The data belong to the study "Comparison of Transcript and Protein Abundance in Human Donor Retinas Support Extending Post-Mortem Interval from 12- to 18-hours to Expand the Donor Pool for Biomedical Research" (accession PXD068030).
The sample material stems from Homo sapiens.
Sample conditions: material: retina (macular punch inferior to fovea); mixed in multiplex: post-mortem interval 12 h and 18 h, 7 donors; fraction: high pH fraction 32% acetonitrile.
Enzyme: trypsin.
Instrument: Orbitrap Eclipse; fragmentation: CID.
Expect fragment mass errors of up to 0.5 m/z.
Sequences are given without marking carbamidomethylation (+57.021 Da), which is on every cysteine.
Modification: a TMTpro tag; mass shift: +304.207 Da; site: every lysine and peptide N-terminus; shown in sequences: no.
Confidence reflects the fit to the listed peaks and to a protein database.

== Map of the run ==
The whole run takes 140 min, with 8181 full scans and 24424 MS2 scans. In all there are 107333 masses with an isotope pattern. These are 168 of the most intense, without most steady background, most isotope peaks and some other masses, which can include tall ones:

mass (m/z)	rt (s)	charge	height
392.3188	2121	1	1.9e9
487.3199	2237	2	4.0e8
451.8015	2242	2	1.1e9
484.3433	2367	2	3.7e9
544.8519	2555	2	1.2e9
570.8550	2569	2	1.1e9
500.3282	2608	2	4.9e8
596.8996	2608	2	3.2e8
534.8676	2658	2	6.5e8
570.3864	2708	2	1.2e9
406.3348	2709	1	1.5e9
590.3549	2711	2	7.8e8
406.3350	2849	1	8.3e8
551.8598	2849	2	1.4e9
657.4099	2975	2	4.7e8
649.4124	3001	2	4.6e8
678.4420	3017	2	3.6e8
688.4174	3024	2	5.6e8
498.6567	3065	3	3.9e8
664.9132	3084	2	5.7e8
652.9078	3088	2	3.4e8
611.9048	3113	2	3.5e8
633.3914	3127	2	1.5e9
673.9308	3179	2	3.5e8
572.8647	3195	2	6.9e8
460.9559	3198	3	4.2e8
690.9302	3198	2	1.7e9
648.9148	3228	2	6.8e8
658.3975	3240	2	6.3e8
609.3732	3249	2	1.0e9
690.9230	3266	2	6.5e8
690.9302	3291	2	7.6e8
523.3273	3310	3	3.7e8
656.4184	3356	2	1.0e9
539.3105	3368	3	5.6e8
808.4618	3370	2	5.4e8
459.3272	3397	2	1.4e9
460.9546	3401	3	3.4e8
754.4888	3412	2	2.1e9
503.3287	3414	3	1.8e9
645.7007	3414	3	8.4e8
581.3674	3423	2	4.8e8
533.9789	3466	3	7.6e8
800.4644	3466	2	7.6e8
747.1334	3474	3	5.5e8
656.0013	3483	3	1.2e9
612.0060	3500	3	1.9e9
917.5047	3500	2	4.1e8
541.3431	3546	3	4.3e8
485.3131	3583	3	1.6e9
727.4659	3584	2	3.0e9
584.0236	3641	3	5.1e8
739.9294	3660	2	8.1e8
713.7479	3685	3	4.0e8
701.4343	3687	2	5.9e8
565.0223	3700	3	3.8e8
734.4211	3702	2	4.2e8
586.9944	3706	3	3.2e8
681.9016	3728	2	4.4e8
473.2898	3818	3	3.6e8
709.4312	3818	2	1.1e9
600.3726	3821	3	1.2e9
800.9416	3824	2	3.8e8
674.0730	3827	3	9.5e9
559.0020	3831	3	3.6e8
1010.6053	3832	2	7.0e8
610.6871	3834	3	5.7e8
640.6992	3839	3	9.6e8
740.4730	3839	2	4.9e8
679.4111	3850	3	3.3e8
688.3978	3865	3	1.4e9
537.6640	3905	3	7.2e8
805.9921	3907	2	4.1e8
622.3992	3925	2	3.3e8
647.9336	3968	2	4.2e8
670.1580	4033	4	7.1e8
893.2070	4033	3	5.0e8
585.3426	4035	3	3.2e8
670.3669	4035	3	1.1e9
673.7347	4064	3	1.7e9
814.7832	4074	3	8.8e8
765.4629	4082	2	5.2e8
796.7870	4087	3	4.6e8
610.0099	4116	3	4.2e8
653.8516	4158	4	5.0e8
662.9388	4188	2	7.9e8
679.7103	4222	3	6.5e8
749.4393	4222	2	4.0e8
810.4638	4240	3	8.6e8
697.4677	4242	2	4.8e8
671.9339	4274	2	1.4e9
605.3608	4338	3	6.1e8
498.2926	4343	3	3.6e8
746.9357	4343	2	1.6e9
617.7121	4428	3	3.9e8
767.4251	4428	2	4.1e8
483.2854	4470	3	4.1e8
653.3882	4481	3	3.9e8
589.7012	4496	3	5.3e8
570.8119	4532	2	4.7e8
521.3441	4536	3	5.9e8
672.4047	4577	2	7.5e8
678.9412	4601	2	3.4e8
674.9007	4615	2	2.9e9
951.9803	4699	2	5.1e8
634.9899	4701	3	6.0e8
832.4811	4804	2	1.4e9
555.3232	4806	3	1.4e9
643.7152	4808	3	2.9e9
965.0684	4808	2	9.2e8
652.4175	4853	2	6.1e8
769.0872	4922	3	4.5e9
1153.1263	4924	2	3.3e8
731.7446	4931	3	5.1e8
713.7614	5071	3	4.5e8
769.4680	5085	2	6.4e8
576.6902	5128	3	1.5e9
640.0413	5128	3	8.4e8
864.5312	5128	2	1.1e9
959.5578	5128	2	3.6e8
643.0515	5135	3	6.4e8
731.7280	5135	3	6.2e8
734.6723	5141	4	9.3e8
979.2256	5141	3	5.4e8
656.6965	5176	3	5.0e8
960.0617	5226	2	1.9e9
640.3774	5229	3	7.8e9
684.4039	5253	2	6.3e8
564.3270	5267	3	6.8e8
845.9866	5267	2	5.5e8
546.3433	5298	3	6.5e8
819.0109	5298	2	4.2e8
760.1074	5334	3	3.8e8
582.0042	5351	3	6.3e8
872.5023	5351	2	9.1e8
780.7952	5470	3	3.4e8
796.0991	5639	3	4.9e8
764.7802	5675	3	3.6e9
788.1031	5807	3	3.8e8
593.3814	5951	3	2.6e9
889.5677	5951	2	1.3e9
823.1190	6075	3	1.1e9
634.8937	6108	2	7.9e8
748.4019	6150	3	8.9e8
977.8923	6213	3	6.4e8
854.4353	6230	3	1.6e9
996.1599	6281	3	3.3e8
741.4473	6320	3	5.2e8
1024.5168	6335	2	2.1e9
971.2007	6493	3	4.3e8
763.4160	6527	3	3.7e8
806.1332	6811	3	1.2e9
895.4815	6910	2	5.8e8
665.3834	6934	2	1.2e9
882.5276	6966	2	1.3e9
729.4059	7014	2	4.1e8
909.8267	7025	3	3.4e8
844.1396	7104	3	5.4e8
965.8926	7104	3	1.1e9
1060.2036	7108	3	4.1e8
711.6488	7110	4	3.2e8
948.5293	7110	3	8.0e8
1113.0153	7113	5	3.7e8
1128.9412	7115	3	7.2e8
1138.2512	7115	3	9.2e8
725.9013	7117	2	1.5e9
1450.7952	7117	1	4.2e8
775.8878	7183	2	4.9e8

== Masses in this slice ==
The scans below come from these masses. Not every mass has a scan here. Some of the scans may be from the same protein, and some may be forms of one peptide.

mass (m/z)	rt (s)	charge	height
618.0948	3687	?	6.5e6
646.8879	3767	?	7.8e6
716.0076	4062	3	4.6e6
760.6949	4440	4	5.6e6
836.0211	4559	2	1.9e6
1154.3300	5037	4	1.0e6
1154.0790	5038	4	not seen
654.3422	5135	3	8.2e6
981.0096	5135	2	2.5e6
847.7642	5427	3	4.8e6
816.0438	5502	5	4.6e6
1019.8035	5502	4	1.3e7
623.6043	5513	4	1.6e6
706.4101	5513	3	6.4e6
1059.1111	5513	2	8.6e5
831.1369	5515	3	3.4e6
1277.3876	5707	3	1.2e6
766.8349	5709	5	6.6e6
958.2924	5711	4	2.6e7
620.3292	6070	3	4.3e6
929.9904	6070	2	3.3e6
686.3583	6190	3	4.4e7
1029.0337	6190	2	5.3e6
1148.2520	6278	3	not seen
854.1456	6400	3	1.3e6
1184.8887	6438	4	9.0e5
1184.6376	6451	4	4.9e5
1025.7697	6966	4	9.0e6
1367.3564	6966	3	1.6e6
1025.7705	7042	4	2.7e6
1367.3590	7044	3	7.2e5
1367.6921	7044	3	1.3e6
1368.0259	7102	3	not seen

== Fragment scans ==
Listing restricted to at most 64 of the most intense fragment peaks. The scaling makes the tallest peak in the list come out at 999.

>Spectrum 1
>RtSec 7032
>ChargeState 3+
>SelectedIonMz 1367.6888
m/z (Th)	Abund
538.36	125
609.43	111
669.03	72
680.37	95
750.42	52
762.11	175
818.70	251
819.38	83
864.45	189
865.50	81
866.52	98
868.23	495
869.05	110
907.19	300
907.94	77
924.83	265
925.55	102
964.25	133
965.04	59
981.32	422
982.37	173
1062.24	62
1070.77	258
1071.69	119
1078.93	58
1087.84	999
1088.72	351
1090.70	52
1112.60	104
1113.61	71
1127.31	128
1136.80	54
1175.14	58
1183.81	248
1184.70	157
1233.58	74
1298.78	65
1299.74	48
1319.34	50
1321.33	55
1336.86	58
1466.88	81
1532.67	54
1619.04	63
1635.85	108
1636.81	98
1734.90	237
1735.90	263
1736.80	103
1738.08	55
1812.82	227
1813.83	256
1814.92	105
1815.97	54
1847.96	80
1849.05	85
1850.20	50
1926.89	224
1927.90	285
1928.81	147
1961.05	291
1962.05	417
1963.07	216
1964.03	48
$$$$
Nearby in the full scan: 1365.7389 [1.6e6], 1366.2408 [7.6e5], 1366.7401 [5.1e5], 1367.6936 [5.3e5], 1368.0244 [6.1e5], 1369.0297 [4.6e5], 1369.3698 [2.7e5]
Shortlist:
#1 FALNNPEM[Oxidation]VEGLVLINVN[Deamidated]PCAEGWMDWAASK (prob. 0.55)
#2 FALNNPEM[Oxidation]VEGLVLINVNPCAEGWMDWAASK selected as M+1 (prob. 0.20)
#3 FALNNPEM[Oxidation]VEGLVLIN[Deamidated]VNPCAEGWMDWAASK (prob. 0.10)
Explained peaks for the leading candidate:
1087.84: b17++
868.23: b13++
981.32: b15++
1962.05: b15+ iso1
907.19: y13++
1961.05: b15+
1735.90: b13+ iso1
1813.83: y13+ iso1
1734.90: b13+
1812.82: y13+
864.45: b5+
762.11: b11++
538.36: y2+
609.43: y3+
1635.85: b12+
1112.60: y7+
1636.81: b12+ iso1
866.52: y5+
680.37: y4+
1849.05: b14+ iso1
865.50: b5+ iso1
1847.96: b14+
1233.58: y19++
669.03: b9++
1113.61: y7+ iso1
1298.78: y8+
1336.86: b9+
1175.14: y18-H2O++
1090.70: b7+
750.42: b4+
1299.74: y8+ iso1

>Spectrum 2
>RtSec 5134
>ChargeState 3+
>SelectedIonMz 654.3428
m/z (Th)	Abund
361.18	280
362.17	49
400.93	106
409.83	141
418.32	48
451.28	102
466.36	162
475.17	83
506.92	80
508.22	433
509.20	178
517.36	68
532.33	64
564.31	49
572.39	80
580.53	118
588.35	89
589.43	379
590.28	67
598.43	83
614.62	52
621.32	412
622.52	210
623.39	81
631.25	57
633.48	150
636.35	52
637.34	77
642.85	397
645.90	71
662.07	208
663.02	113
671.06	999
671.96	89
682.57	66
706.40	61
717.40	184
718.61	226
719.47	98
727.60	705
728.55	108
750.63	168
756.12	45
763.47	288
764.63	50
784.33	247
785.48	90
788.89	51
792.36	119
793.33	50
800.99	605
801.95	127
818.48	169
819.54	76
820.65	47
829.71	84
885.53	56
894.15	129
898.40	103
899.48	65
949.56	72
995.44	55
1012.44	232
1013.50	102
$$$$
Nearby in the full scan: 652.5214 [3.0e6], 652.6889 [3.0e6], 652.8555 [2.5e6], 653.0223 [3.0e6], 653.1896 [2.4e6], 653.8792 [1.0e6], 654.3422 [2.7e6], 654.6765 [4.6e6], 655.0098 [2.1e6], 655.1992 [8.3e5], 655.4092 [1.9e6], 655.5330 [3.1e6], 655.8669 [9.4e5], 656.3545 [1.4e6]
Shortlist:
#1 IVAETMNNYLFGER (prob. 0.99)
Explained peaks:
671.06: b9++
727.60: b10++
800.99: b11++
508.22: y4+
621.32: y5+
589.43: b8++
763.47: y13-H2O++
361.18: y3+
784.33: y6+
1012.44: y8+
717.40: b4+
509.20: y4+ iso1
818.48: b5+
894.15: b13++
580.53: b8-H2O++
898.40: y7+
1013.50: y8+ iso1
785.48: y6+ iso1
588.35: b3+
829.71: b12++
506.92: y8++
572.39: y9++
819.54: b5+ iso1
949.56: b6+
517.36: b2+
899.48: y7+ iso1
532.33: b7++
995.44: y8-NH3+
362.17: y3+ iso1
418.32: b1+

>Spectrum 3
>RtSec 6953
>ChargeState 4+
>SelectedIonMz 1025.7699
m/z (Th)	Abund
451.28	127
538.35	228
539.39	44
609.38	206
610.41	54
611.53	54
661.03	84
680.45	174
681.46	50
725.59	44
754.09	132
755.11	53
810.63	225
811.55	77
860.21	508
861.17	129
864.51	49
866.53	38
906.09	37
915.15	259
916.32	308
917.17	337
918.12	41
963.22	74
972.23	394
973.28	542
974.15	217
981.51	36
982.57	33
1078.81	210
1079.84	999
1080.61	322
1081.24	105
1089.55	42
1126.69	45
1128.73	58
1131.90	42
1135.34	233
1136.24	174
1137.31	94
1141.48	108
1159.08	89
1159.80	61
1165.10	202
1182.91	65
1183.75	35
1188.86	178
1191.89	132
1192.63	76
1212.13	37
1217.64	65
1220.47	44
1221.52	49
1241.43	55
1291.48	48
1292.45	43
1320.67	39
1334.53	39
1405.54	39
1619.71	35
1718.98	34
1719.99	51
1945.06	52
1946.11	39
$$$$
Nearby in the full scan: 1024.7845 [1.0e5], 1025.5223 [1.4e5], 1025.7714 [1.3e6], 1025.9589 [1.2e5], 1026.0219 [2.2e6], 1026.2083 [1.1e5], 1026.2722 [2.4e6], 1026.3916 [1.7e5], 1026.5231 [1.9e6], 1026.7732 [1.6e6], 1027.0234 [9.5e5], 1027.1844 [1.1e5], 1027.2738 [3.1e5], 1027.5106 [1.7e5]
Shortlist:
#1 FALNNPEMVEGLVLINVNPCAEGWM[Oxidation]DWAASK (prob. 0.99)
Explained peaks:
1079.84: b17++
973.28: b15++
860.21: b13++
972.23: y14++
915.15: y13++
1135.34: y17++
538.35: y2+
810.63: b12++
1078.81: y16++
609.38: y3+
680.45: y4+
1191.89: y18++
754.09: b11++
451.28: y1+
661.03: b9++
1128.73: y7+
1241.43: y19++
610.41: y3+ iso1
1945.06: b15+
681.46: y4+ iso1
864.51: b5+
1221.52: b8+
539.39: y2+ iso1
1946.11: b15+ iso1
1320.67: b9+
866.53: y5+
981.51: y6+
1619.71: b12+
1718.98: b13+

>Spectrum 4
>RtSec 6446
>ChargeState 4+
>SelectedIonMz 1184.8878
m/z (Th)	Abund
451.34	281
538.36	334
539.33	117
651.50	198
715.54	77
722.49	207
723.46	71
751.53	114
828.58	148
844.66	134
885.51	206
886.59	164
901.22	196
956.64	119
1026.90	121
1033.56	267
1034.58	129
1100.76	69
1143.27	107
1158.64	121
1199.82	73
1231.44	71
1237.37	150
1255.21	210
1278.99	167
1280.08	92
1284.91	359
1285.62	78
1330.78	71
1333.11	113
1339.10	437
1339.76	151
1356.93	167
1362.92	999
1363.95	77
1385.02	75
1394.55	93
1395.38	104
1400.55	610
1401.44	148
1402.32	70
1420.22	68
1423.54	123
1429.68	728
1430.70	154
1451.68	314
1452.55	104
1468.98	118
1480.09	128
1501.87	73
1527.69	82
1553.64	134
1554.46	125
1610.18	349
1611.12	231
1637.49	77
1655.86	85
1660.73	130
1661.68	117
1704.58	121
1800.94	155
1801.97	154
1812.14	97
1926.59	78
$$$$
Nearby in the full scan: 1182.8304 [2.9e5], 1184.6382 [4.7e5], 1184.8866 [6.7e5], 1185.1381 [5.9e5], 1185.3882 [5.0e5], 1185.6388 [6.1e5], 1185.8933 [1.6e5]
Shortlist:
#1 TFSFVM[Oxidation]PSLVEEIPLDKDDLGFITSSQSAAYAISK selected as M+1 (prob. 0.50)
#2 TFSFVM[Oxidation]PSLVEEIPLDKDDLGFITSSQ[Deamidated]SAAYAISK (prob. 0.10)
Explained peaks for the leading candidate:
1362.92: y20++
1429.68: b10+
1610.18: b23++
538.36: y2+
1451.68: b20++
451.34: y1+
1033.56: b6+
722.49: y4+
885.51: y5+
651.50: y3+
901.22: b13++
1800.94: b13+
1801.97: b13+ iso1
1430.70: b10+ iso1
1553.64: b22++
844.66: b12++
1660.73: b24++
1034.58: b6+ iso1
1480.09: b21++
956.64: y6+
539.33: y2+ iso1
715.54: b10++
1330.78: b9+
723.46: y4+ iso1
1420.22: y21++

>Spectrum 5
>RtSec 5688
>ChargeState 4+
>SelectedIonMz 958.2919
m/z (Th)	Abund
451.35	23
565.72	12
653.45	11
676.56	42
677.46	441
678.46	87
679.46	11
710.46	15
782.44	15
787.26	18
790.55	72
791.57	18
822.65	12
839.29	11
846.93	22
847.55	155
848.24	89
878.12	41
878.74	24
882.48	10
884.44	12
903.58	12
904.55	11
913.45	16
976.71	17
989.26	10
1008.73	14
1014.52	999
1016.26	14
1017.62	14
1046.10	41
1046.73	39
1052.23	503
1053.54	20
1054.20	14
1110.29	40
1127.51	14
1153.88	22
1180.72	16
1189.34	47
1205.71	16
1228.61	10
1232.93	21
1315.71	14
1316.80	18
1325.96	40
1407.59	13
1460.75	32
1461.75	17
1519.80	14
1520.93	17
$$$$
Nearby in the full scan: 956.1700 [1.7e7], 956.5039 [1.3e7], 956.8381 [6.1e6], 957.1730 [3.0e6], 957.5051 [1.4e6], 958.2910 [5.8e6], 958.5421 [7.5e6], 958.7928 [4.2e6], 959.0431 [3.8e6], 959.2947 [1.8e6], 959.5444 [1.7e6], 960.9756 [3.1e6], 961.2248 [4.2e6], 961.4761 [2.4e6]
Shortlist:
#1 AVDQSVLLMKPDAELSASSVYNLLPEK (prob. 0.99)
Explained peaks:
677.46: y3+
847.55: b10++
678.46: y3+ iso1
790.55: y4+
1189.34: b17++
1110.29: b15++
1325.96: b20++
451.35: y1+
1153.88: b16++
1232.93: b18++
1053.54: b14++
791.57: y4+ iso1

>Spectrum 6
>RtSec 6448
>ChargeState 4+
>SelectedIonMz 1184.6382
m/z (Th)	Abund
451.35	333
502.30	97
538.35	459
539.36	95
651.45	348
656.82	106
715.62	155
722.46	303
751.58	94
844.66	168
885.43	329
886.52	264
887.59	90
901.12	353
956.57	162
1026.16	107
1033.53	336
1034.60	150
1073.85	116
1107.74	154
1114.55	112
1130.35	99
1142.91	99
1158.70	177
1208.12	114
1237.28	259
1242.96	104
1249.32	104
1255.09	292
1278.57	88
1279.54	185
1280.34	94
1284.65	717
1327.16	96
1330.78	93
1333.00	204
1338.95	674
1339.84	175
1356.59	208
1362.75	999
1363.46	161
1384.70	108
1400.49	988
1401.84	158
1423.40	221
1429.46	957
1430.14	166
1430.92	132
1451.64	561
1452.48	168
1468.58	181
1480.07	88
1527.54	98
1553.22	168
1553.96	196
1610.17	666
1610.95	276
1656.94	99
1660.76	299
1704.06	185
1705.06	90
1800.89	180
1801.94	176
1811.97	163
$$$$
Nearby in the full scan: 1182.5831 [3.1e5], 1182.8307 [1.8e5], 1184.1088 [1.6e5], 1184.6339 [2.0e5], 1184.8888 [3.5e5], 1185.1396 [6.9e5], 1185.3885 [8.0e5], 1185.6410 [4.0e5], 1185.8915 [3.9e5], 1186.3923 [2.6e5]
Shortlist:
#1 TFSFVM[Oxidation]PSLVEEIPLDKDDLGFITSSQSAAYAISK (prob. 0.99)
Explained peaks:
1610.17: b23++
1451.64: b20++
538.35: y2+
901.12: b13++
651.45: y3+
1033.53: b6+
451.35: y1+
885.43: y5+
722.46: y4+
1660.76: b24++
1704.06: b25++
1468.58: y22++
1800.89: b13+
1801.94: b13+ iso1
1553.22: b22++
956.57: y6+
1363.46: y20++
1034.60: b6+ iso1
1114.55: y8+
539.36: y2+ iso1
1330.78: b9+
1480.07: b21++

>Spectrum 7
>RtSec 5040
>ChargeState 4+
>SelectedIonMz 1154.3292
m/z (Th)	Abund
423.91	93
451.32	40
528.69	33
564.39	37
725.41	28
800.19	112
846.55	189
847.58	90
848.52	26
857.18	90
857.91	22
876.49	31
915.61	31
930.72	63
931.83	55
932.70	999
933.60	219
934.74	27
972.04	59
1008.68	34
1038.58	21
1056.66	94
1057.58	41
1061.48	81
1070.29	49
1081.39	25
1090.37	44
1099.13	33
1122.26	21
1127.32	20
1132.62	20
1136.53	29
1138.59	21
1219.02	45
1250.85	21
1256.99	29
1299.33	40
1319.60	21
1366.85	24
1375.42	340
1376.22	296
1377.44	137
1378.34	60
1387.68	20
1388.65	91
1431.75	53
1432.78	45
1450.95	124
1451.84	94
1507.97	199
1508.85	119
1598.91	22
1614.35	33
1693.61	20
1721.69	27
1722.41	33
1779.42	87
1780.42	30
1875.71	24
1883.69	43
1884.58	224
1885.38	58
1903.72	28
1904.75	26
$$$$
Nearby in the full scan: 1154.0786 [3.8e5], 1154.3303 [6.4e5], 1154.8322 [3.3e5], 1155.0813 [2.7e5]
Shortlist:
#1 FSAN[Deamidated]GGCGYVLKPGCMCQGVFNPNSEDPLPGQLK selected as M+2 (prob. 0.90)
Explained peaks:
932.70: b12++
1375.42: y22++
1507.97: b22++
846.55: y5+
1450.95: b21++
800.19: y12++
1056.66: y7+
423.91: y5++
847.58: y5+ iso1
857.18: y13++
1061.48: y23+++
930.72: y14++
1431.75: b11+
1432.78: b11+ iso1
1057.58: y7+ iso1
451.32: y1+
1299.33: b18++
564.39: y2+
1008.68: y16++
1099.13: y24+++
725.41: b4+
1598.91: y12+
1387.68: y10+

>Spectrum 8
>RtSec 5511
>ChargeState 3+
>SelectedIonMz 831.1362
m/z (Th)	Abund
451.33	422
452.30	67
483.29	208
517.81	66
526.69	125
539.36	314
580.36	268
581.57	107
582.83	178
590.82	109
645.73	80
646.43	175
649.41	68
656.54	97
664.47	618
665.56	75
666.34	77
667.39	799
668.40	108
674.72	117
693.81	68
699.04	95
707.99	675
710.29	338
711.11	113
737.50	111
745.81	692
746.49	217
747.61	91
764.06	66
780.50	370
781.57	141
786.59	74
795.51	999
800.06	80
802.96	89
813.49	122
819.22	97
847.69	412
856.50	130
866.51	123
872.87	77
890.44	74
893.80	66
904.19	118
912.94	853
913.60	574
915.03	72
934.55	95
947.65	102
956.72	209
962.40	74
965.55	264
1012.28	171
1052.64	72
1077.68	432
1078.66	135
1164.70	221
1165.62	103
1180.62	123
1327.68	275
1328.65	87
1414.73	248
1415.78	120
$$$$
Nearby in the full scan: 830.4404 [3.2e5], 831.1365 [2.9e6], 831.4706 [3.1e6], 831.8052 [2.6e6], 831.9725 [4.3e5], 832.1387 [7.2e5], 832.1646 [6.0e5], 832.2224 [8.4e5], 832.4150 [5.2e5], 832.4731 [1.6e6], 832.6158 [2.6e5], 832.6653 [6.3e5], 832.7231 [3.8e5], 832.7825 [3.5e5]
Shortlist:
#1 FLATEVSQFSPSLISEK (prob. 0.99)
Explained peaks:
912.94: b14++
667.39: y3+
707.99: b10++
664.47: b9++
1077.68: y7+
451.33: y1+
847.69: b13-H2O++
780.50: y4+
539.36: y7++
1327.68: b9+
580.36: y2+
965.55: b6+
1414.73: b10+
1164.70: y8+
956.72: b15++
483.29: b6++
582.83: y8++
1012.28: b16-H2O++ or y16-NH3++
781.57: y4+ iso1
1078.66: y7+ iso1
856.50: b13++
1180.62: b8+
866.51: b5+
813.49: y12++
1415.78: b10+ iso1
904.19: b14-H2O++
737.50: b4+
590.82: b8++
668.40: y3+ iso1
1165.62: y8+ iso1
947.65: b15-H2O++ or b6-H2O+
656.54: y9++
699.04: b10-H2O++
1328.65: b9+ iso1
800.06: b12++
1052.64: b7+
649.41: y3-H2O+
452.30: b1+
764.06: y11++

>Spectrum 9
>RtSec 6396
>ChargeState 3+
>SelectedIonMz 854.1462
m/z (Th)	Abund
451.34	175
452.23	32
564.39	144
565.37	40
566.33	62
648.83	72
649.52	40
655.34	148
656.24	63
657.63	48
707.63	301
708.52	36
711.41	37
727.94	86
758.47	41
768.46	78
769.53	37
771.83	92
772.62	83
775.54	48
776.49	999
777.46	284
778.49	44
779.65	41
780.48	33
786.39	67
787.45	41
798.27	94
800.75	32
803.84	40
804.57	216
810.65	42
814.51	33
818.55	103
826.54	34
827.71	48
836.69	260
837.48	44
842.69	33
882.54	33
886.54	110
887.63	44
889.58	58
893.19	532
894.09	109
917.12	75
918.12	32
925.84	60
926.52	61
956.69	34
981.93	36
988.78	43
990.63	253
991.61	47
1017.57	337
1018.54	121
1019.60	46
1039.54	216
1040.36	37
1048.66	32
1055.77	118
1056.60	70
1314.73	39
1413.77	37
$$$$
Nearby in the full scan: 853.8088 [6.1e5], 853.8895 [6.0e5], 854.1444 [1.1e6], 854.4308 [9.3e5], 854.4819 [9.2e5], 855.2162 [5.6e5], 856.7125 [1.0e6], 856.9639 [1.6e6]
Shortlist:
#1 TFSFVMPSLVEEIPLDK (prob. 0.99)
Explained peaks:
776.49: y4+
893.19: b13++
1017.57: b6+
707.63: b10++
777.46: y4+ iso1
836.69: b12++
451.34: y1+
1055.77: b16++
886.54: b5+
771.83: b11++
648.83: b9-H2O++
566.33: y2+
889.58: y5+
758.47: y4-H2O+
1314.73: b9+
1413.77: b10+
452.23: y1+ iso1

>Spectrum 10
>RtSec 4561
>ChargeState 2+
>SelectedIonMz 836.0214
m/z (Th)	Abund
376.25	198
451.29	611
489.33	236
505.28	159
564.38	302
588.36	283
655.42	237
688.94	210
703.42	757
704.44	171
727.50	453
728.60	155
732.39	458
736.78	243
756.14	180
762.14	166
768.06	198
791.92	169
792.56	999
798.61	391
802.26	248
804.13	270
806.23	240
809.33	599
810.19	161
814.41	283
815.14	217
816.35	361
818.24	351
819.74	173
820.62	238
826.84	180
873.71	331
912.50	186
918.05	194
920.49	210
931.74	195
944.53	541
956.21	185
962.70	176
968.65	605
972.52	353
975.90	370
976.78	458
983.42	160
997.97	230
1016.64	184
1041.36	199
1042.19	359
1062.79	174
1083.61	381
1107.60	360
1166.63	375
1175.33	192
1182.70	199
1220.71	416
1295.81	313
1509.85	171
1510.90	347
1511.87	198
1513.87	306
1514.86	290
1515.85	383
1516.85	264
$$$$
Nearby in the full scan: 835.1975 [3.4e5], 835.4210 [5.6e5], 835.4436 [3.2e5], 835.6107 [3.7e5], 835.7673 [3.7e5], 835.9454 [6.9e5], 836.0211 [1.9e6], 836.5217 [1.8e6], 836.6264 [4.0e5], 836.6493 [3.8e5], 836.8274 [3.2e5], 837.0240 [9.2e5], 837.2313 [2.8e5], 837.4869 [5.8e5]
Shortlist:
#1 ALVDLQYIK (prob. 0.99)
Explained peaks:
703.42: b4+
451.29: y1+
968.65: y5+
944.53: b6+
727.50: y3+
1220.71: b8+
1083.61: y6+
816.35: b5+
1107.60: b7+
1295.81: y8+
564.38: y2+
588.36: b3+
489.33: b2+
1182.70: y7+
376.25: b1+
826.84: prec-H2O++
704.44: b4+ iso1
728.60: y3+ iso1

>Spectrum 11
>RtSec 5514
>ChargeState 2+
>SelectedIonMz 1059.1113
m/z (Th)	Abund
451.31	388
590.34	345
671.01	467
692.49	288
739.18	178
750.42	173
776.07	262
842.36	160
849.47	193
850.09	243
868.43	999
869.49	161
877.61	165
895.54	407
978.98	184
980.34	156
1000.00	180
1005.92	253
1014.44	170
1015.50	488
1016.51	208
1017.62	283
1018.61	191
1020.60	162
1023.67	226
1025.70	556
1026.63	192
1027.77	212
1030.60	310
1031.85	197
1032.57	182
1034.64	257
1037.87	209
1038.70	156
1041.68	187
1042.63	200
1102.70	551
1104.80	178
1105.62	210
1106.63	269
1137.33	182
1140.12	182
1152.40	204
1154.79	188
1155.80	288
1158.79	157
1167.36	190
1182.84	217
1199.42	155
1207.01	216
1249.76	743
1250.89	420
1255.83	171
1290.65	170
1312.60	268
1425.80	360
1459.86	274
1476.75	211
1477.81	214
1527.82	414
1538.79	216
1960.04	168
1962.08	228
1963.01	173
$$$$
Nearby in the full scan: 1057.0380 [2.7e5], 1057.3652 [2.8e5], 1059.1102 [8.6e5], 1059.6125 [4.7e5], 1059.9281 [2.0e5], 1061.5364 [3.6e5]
Shortlist:
#1 GIDYDFPSLILQK (prob. 0.99)
Explained peaks:
868.43: b5+
1249.76: y8+
1102.70: y7+
1015.50: b6+
1250.89: y8+ iso1
1527.82: y10+
451.31: y1+
1425.80: b10+
590.34: b3+
692.49: y3+
1312.60: b9+
1538.79: b11+
1016.51: b6+ iso1
869.49: b5+ iso1

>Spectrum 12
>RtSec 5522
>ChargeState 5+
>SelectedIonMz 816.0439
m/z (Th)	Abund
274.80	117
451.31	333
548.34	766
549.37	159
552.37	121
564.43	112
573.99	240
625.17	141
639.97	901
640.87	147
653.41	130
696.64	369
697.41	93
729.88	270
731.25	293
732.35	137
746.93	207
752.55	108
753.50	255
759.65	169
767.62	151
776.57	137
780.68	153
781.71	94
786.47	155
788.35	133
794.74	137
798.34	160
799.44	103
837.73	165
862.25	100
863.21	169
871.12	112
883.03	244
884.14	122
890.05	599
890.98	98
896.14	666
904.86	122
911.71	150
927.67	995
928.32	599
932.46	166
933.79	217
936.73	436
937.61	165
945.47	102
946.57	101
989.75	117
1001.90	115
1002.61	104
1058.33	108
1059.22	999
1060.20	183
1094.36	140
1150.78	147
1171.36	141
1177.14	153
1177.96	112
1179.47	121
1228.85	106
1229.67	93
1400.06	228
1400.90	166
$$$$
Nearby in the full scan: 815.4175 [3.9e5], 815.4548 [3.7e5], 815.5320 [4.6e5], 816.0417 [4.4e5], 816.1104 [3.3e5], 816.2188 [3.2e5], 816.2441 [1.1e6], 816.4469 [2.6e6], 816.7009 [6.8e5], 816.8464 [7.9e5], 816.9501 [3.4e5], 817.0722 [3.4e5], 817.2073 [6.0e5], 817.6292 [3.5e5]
Shortlist:
#1 YNILPEKEEFPFALGVQTLPQTCDEPK (prob. 0.99)
Explained peaks:
639.97: y8++
548.34: y2+
936.73: b10++
696.64: y9++
451.31: y1+
1400.06: b19++
746.93: y10++
863.21: b9++
549.37: y2+ iso1
1150.78: b14++
1094.36: b13++ or y17-H2O++
1179.47: b15++
274.80: y2++
1228.85: b16++
945.47: y14++

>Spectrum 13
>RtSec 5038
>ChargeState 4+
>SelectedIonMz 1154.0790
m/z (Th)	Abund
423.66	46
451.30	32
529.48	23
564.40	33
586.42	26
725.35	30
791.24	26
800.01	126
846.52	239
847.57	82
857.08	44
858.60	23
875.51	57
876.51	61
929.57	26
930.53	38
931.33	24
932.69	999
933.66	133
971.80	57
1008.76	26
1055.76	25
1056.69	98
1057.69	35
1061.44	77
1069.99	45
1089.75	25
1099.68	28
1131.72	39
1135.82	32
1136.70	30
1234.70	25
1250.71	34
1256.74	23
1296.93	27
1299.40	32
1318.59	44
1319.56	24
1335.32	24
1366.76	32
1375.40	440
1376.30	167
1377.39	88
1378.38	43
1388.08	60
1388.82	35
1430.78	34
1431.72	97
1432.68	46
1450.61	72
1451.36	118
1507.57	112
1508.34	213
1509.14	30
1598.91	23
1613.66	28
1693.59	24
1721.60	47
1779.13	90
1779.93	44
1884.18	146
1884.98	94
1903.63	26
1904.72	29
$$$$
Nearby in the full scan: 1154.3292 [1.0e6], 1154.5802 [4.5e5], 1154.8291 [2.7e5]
Shortlist:
#1 FSAN[Deamidated]GGCGYVLKPGCMCQGVFNPNSEDPLPGQLK selected as M+1 (prob. 0.90)
Explained peaks:
932.69: b12++
1375.40: y22++
846.52: y5+
1884.18: b29++
800.01: y12++
1507.57: b22++
1056.69: y7+
1431.72: b11+
1779.13: y26++ or b27++
847.57: y5+ iso1
1432.68: b11+ iso1
1318.59: b10+
857.08: y13++
930.53: y14++
1057.69: y7+ iso1
564.40: y2+
451.30: y1+
725.35: b4+
1008.76: y16++
586.42: y8++
1089.75: b15++
1319.56: b10+ iso1
1598.91: y12+

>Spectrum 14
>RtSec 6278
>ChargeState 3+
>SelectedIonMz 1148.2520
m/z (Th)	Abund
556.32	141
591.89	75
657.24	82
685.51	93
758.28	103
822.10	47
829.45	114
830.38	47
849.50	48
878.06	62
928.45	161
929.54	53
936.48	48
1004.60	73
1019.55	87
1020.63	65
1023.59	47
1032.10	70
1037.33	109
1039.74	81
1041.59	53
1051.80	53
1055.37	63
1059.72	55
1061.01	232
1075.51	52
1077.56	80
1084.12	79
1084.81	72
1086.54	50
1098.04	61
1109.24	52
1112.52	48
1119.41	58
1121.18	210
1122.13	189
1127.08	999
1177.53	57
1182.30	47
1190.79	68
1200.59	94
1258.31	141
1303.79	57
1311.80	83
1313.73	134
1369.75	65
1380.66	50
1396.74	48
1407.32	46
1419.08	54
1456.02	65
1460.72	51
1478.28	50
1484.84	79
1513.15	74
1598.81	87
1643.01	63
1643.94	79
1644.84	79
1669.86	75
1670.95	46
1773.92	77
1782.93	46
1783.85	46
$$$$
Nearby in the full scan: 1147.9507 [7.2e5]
Shortlist:
#1 LDTNTSTYLM[Oxidation]SLLANDTLNIVASDHRPF (prob. 0.99)
Explained peaks:
1061.01: b26+++
928.45: y8+
556.32: y4+
1258.31: b20++
1313.73: b9+
829.45: y7+
758.28: y6+
1200.59: b8+
685.51: y12++
1598.81: y14+
1019.55: b7-H2O+
1484.84: y13+
1773.92: b13+
1669.86: y15+
1369.75: y12+
929.54: y8+ iso1
1041.59: y9+
1460.72: b10+
936.48: b6+
849.50: b5+
830.38: y7+ iso1
1023.59: y9-H2O+
1782.93: y16+
1670.95: y15+ iso1
1783.85: y16+ iso1

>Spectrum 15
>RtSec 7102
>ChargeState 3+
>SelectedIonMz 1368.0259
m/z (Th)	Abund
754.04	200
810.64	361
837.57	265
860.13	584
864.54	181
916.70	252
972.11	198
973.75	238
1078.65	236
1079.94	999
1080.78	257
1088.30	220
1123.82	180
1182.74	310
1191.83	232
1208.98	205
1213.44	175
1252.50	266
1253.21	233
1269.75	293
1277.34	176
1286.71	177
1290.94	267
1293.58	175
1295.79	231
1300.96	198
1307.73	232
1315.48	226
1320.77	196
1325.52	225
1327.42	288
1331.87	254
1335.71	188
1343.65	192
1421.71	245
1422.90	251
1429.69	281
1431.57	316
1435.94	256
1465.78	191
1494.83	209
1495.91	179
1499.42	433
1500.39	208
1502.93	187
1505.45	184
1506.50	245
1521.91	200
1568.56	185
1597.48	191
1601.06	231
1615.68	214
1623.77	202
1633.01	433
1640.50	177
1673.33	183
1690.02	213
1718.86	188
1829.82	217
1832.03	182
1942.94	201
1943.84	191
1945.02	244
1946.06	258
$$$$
Shortlist:
#1 FALNNPEMVEGLVLINVNPCAEGWM[Oxidation]DWAASK selected as M+2 (prob. 0.40)
Explained peaks:
1079.94: b17++
860.13: b13++
810.64: b12++
1182.74: y18-H2O++
1421.71: a10+
1078.65: y16++
1191.83: y18++
1942.94: y14+
972.11: y14++
1300.96: b21++
1320.77: b9+
1943.84: y14+ iso1
1718.86: b13+
1832.03: b14+
864.54: b5+

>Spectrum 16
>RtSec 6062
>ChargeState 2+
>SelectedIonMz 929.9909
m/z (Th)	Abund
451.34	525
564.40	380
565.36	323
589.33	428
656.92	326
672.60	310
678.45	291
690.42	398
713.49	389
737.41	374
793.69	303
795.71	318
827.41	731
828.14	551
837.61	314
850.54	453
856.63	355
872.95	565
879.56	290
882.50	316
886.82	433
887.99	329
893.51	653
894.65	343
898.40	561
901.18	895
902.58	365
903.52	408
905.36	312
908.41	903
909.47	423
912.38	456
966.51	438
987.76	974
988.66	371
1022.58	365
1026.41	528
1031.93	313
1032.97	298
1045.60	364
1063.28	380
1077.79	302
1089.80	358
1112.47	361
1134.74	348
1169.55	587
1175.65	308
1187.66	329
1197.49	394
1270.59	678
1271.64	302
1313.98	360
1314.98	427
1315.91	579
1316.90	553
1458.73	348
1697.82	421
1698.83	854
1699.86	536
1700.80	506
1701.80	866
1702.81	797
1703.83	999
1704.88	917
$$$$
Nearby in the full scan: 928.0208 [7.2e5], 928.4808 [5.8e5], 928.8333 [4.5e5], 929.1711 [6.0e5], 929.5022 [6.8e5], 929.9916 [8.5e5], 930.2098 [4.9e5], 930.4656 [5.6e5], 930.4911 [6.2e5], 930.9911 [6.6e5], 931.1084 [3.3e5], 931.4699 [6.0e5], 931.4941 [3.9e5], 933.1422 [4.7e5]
Shortlist:
#1 GNITFETMMEILR (prob. 0.90)
Explained peaks:
1270.59: y10+
893.51: y7+
1169.55: y9+
966.51: b6+
589.33: b3+
690.42: b4+
1022.58: y8+
1458.73: b10+
894.65: y7+ iso1
837.61: b5+
1271.64: y10+ iso1

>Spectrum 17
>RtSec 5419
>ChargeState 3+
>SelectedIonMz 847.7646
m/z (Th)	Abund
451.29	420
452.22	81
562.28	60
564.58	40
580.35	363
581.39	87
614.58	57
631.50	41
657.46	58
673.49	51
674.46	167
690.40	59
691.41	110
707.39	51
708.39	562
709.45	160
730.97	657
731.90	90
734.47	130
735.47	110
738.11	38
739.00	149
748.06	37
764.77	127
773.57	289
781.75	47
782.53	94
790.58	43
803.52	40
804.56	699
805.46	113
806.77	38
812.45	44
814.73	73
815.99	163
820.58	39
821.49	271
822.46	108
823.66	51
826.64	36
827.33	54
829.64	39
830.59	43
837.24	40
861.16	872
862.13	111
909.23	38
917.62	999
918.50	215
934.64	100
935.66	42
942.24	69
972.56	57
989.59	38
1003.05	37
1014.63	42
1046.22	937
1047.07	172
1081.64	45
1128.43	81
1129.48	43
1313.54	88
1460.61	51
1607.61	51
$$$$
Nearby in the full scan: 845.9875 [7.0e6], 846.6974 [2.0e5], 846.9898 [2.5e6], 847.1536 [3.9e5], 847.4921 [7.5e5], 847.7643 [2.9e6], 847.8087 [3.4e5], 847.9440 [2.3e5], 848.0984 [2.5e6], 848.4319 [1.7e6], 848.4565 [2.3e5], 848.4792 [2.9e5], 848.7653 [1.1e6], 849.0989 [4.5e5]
Shortlist:
#1 TCCTDWGQFFLIQEK (prob. 0.99)
Explained peaks:
917.62: b12++
1046.22: b14++
861.16: b11++
804.56: b10++
730.97: b9++
708.39: y3+
451.29: y1+
580.35: y2+
821.49: y4+
709.45: y3+ iso1
691.41: y3-NH3+
822.46: y4+ iso1
934.64: y5+
1313.54: b8+
581.39: y2+ iso1
452.22: y1+ iso1
1128.43: b6+
942.24: b5+
562.28: y2-H2O+
690.40: y3-H2O+
657.46: b8++
972.56: b13-H2O++
827.33: b4+
1460.61: b9+
1607.61: b10+
707.39: y9++
1081.64: y6+
1129.48: b6+ iso1
935.66: y5+ iso1
803.52: y4-H2O+

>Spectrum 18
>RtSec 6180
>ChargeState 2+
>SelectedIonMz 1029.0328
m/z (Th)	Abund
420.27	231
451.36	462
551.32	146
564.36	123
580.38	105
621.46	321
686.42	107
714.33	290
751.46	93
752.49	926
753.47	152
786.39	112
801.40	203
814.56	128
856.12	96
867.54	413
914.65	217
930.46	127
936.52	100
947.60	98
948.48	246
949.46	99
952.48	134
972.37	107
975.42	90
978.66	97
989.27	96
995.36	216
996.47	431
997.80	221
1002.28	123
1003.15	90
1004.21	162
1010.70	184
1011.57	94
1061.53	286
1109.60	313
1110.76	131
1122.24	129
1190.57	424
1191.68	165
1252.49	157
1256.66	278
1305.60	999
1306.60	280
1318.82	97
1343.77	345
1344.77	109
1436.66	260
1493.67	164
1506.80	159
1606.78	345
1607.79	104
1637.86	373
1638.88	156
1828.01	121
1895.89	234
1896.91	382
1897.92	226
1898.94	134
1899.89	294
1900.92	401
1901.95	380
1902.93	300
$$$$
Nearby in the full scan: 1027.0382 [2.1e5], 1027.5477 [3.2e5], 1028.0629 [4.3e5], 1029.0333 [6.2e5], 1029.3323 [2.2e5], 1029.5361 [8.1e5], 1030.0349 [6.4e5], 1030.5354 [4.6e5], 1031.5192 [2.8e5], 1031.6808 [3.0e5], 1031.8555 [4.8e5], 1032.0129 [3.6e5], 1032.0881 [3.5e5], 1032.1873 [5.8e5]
Shortlist:
#1 DMYSFLEDMGLK (prob. 0.99)
Explained peaks:
1305.60: b8+
752.49: y4+
451.36: y1+
996.47: y6+
1190.57: b7+
867.54: y5+
1637.86: y11+
1606.78: b11+
1343.77: y9+
621.46: y3+
1109.60: y7+
714.33: b3+
1061.53: b6+
1306.60: b8+ iso1
1256.66: y8+
1436.66: b9+
948.48: b5+
420.27: b1+
801.40: b4+
1191.68: b7+ iso1
1493.67: b10+
1506.80: y10+
1638.88: y11+ iso1
753.47: y4+ iso1
551.32: b2+
1110.76: y7+ iso1
930.46: b5-H2O+
564.36: y2+
1344.77: y9+ iso1
686.42: a3+
1607.79: b11+ iso1
949.46: b5+ iso1

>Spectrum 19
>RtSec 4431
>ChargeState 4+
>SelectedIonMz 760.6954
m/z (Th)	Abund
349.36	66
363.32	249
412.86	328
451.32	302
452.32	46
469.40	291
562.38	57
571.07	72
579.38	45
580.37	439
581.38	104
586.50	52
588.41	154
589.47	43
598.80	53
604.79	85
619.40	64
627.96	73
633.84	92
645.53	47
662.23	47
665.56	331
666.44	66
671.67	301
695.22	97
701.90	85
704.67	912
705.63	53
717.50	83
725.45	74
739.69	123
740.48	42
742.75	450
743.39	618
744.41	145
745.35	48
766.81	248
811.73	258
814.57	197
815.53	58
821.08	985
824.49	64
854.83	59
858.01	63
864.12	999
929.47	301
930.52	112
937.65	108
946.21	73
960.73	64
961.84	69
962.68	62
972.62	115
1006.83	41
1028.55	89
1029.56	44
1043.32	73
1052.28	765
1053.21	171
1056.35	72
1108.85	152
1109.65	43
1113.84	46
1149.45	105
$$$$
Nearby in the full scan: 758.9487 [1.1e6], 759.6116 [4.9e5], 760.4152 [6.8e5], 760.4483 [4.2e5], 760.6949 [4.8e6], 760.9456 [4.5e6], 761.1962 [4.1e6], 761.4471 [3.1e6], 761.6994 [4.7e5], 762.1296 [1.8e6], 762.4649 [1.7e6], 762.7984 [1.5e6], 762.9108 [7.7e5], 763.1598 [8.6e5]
Shortlist:
#1 IIGHVLPDKETSLVDAYEK (prob. 0.99)
Explained peaks:
864.12: b18+++
821.08: b17+++
704.67: b14+++
1052.28: y13++
743.39: y3+
742.75: b15+++
580.37: y2+
665.56: y9++
412.86: b5++
451.32: y1+
671.67: b13+++
929.47: y5+
469.40: b6++
363.32: b4++
814.57: y4+
588.41: b3+
1108.85: y14++
744.41: y3+ iso1
739.69: y14+++
930.52: y5+ iso1
937.65: b6+
1149.45: b16++ or y15-H2O++
581.38: y2+ iso1
633.84: b12+++
1028.55: y6+
604.79: b11+++
701.90: y13+++
946.21: y11++
1056.35: b14++
824.49: b5+
815.53: y4+ iso1
562.38: y2-H2O+
452.32: y1+ iso1
1113.84: b15++
1029.56: y6+ iso1
589.47: b3+ iso1

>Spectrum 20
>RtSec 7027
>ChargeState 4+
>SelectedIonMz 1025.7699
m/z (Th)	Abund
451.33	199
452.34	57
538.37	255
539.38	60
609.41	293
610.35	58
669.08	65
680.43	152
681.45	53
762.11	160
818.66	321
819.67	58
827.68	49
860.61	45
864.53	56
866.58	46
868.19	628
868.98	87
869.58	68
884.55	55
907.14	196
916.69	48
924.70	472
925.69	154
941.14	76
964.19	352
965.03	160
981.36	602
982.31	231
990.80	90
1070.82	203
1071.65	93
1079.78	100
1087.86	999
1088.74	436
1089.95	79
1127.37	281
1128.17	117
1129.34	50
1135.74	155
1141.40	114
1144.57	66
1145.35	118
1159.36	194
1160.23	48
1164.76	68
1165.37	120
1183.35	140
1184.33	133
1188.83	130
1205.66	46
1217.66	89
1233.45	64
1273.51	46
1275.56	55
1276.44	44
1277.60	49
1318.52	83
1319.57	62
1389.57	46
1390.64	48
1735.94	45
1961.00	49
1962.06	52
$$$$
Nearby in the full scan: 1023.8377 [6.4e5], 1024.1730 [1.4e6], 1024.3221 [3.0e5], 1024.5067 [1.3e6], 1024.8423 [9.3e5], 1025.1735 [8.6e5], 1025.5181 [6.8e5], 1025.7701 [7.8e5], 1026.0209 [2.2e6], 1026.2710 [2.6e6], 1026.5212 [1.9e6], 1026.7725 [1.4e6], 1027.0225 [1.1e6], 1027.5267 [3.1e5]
Same precursor as scan 3. A modification may sit on another residue here, which would move the fragments between the two sites. Recurring here: scan 3's b5+, y1+, y2+, y3+, y4+ and y5+.
Shortlist:
#1 FALNNPEM[Oxidation]VEGLVLINVNPCAEGWMDWAASK (prob. 0.99)
Explained peaks:
1087.86: b17++
868.19: b13++
981.36: b15++ or y6+
924.70: b14++
964.19: y14++
818.66: b12++
609.41: y3+
1127.37: y17++
538.37: y2+
1070.82: y16++
451.33: y1+
907.14: y13++
762.11: b11++
1135.74: b18-H2O++
680.43: y4+
1183.35: y18++
1318.52: y21++
1144.57: b18++
1233.45: y19++
539.38: y2+ iso1
610.35: y3+ iso1
452.34: b1+
864.53: b5+
681.45: y4+ iso1
1962.06: b15+ iso1
1961.00: b15+
866.58: y5+

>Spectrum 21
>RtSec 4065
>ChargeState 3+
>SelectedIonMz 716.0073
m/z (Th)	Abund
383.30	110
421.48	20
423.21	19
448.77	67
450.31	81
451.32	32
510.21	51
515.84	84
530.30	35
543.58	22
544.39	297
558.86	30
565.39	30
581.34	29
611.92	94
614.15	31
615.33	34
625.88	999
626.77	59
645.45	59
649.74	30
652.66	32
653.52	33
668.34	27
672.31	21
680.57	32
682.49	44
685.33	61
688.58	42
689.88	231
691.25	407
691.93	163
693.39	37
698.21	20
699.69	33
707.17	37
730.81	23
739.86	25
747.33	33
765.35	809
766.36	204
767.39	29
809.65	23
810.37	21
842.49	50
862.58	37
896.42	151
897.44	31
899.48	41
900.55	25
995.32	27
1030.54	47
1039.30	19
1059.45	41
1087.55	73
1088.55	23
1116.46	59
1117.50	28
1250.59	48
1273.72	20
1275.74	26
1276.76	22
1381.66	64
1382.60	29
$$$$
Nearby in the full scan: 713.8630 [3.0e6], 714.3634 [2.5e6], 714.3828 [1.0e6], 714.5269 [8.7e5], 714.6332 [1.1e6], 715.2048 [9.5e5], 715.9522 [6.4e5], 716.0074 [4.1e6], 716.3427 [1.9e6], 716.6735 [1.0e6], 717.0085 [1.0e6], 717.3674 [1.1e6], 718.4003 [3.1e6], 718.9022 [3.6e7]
Shortlist:
#1 YFVQGMGYMPSASM[Oxidation]TR (prob. 0.99)
Explained peaks:
625.88: b8++
765.35: y7+
691.25: b9++
544.39: b7++
896.42: y8+
383.30: y7++
515.84: b6++
450.31: b5++
1087.55: b7+
448.77: y8++
1381.66: b9+
1116.46: y10+
510.21: y4+
842.49: b4+
1250.59: b8+
1030.54: b6+
899.48: b5+
1059.45: y9+
862.58: b13++
530.30: y9++
615.33: b2+
747.33: y7-H2O+
897.44: y8+ iso1
558.86: y10++
581.34: y5+
1382.60: b9+ iso1
1117.50: y10+ iso1
668.34: y6+
739.86: b10++
900.55: b5+ iso1
1088.55: b7+ iso1
423.21: y3+

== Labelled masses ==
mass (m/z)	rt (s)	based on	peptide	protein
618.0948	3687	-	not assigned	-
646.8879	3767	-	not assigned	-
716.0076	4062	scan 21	YFVQGMGYMPSASM[Oxidation]TR	NDRG1
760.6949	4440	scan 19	IIGHVLPDKETSLVDAYEK	DPYSL5
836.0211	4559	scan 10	ALVDLQYIK	CNNM4
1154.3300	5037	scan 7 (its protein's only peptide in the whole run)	FSAN[Deamidated]GGCGYVLKPGCMCQGVFNPNSEDPLPGQLK selected as M+2	PLCH2 (rests on one peptide)
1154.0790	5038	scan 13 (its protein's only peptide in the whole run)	FSAN[Deamidated]GGCGYVLKPGCMCQGVFNPNSEDPLPGQLK selected as M+1	PLCH2 (rests on one peptide)
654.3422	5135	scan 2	IVAETMNNYLFGER	NIFK
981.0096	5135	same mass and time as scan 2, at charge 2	IVAETMNNYLFGER	NIFK
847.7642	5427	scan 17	TCCTDWGQFFLIQEK	SLC37A4
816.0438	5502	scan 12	YNILPEKEEFPFALGVQTLPQTCDEPK	A2M
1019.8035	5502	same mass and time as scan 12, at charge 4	YNILPEKEEFPFALGVQTLPQTCDEPK	A2M
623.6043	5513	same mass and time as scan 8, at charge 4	FLATEVSQFSPSLISEK	CNNM4
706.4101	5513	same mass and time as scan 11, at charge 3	GIDYDFPSLILQK	NIFK
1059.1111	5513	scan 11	GIDYDFPSLILQK	NIFK
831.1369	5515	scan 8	FLATEVSQFSPSLISEK	CNNM4
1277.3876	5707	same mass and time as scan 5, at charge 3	AVDQSVLLMKPDAELSASSVYNLLPEK	A2M
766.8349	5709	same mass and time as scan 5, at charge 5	AVDQSVLLMKPDAELSASSVYNLLPEK	A2M
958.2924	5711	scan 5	AVDQSVLLMKPDAELSASSVYNLLPEK	A2M
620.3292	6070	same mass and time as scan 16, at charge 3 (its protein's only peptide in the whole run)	GNITFETMMEILR	SCRN3 (rests on one peptide)
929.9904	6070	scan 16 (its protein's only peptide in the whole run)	GNITFETMMEILR	SCRN3 (rests on one peptide)
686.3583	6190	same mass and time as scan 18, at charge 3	DMYSFLEDMGLK	A2M
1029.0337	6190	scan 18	DMYSFLEDMGLK	A2M
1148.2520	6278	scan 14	LDTNTSTYLM[Oxidation]SLLANDTLNIVASDHRPF	DPYSL5
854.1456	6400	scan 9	TFSFVMPSLVEEIPLDK	SLC37A4
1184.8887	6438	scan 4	TFSFVM[Oxidation]PSLVEEIPLDKDDLGFITSSQSAAYAISK selected as M+1 (only a guess)	SLC37A4, if the peptide is right
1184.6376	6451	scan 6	TFSFVM[Oxidation]PSLVEEIPLDKDDLGFITSSQSAAYAISK	SLC37A4
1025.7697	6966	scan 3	FALNNPEMVEGLVLINVNPCAEGWM[Oxidation]DWAASK	NDRG1
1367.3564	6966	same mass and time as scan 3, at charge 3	FALNNPEMVEGLVLINVNPCAEGWM[Oxidation]DWAASK	NDRG1
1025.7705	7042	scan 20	FALNNPEM[Oxidation]VEGLVLINVNPCAEGWMDWAASK	NDRG1
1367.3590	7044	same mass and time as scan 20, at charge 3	FALNNPEM[Oxidation]VEGLVLINVNPCAEGWMDWAASK	NDRG1
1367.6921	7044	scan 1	FALNNPEM[Oxidation]VEGLVLINVN[Deamidated]PCAEGWMDWAASK (modification uncertain)	NDRG1
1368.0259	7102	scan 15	FALNNPEMVEGLVLINVNPCAEGWM[Oxidation]DWAASK selected as M+2 (only a guess)	NDRG1, if the peptide is right

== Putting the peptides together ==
- Scans 1, 3, 20 and 21: 2 peptides of Protein NDRG1 (NDRG1, Q92597). These scans cover residues 149-179 and 307-322 of its 394 residues. Scan 15 may belong here too.
- Scans 2 and 11: 2 peptides of MKI67 FHA domain-interacting nucleolar phosphoprotein (NIFK, Q9BYG3). These scans cover residues 101-114 and 180-192 of its 293 residues.
- Scans 5, 12 and 18: 3 peptides of Alpha-2-macroglobulin (A2M, P01023). These scans cover residues 599-625, 665-676 and 1330-1356 of its 1474 residues.
- Scans 6, 9 and 17: 3 peptides of Glucose-6-phosphate exchanger SLC37A4 (SLC37A4, O43826). These scans cover residues 30-64 and 241-255 of its 429 residues. Scan 4 may belong here too.
- Scans 8 and 10: 2 peptides of Metal transporter CNNM4 (CNNM4, Q6P4Q7). These scans cover residues 557-573 and 702-710 of its 775 residues.
- Scans 14 and 19: 2 peptides of Dihydropyrimidinase-related protein 5 (DPYSL5, Q9BPU6). These scans cover residues 97-115 and 302-329 of its 564 residues.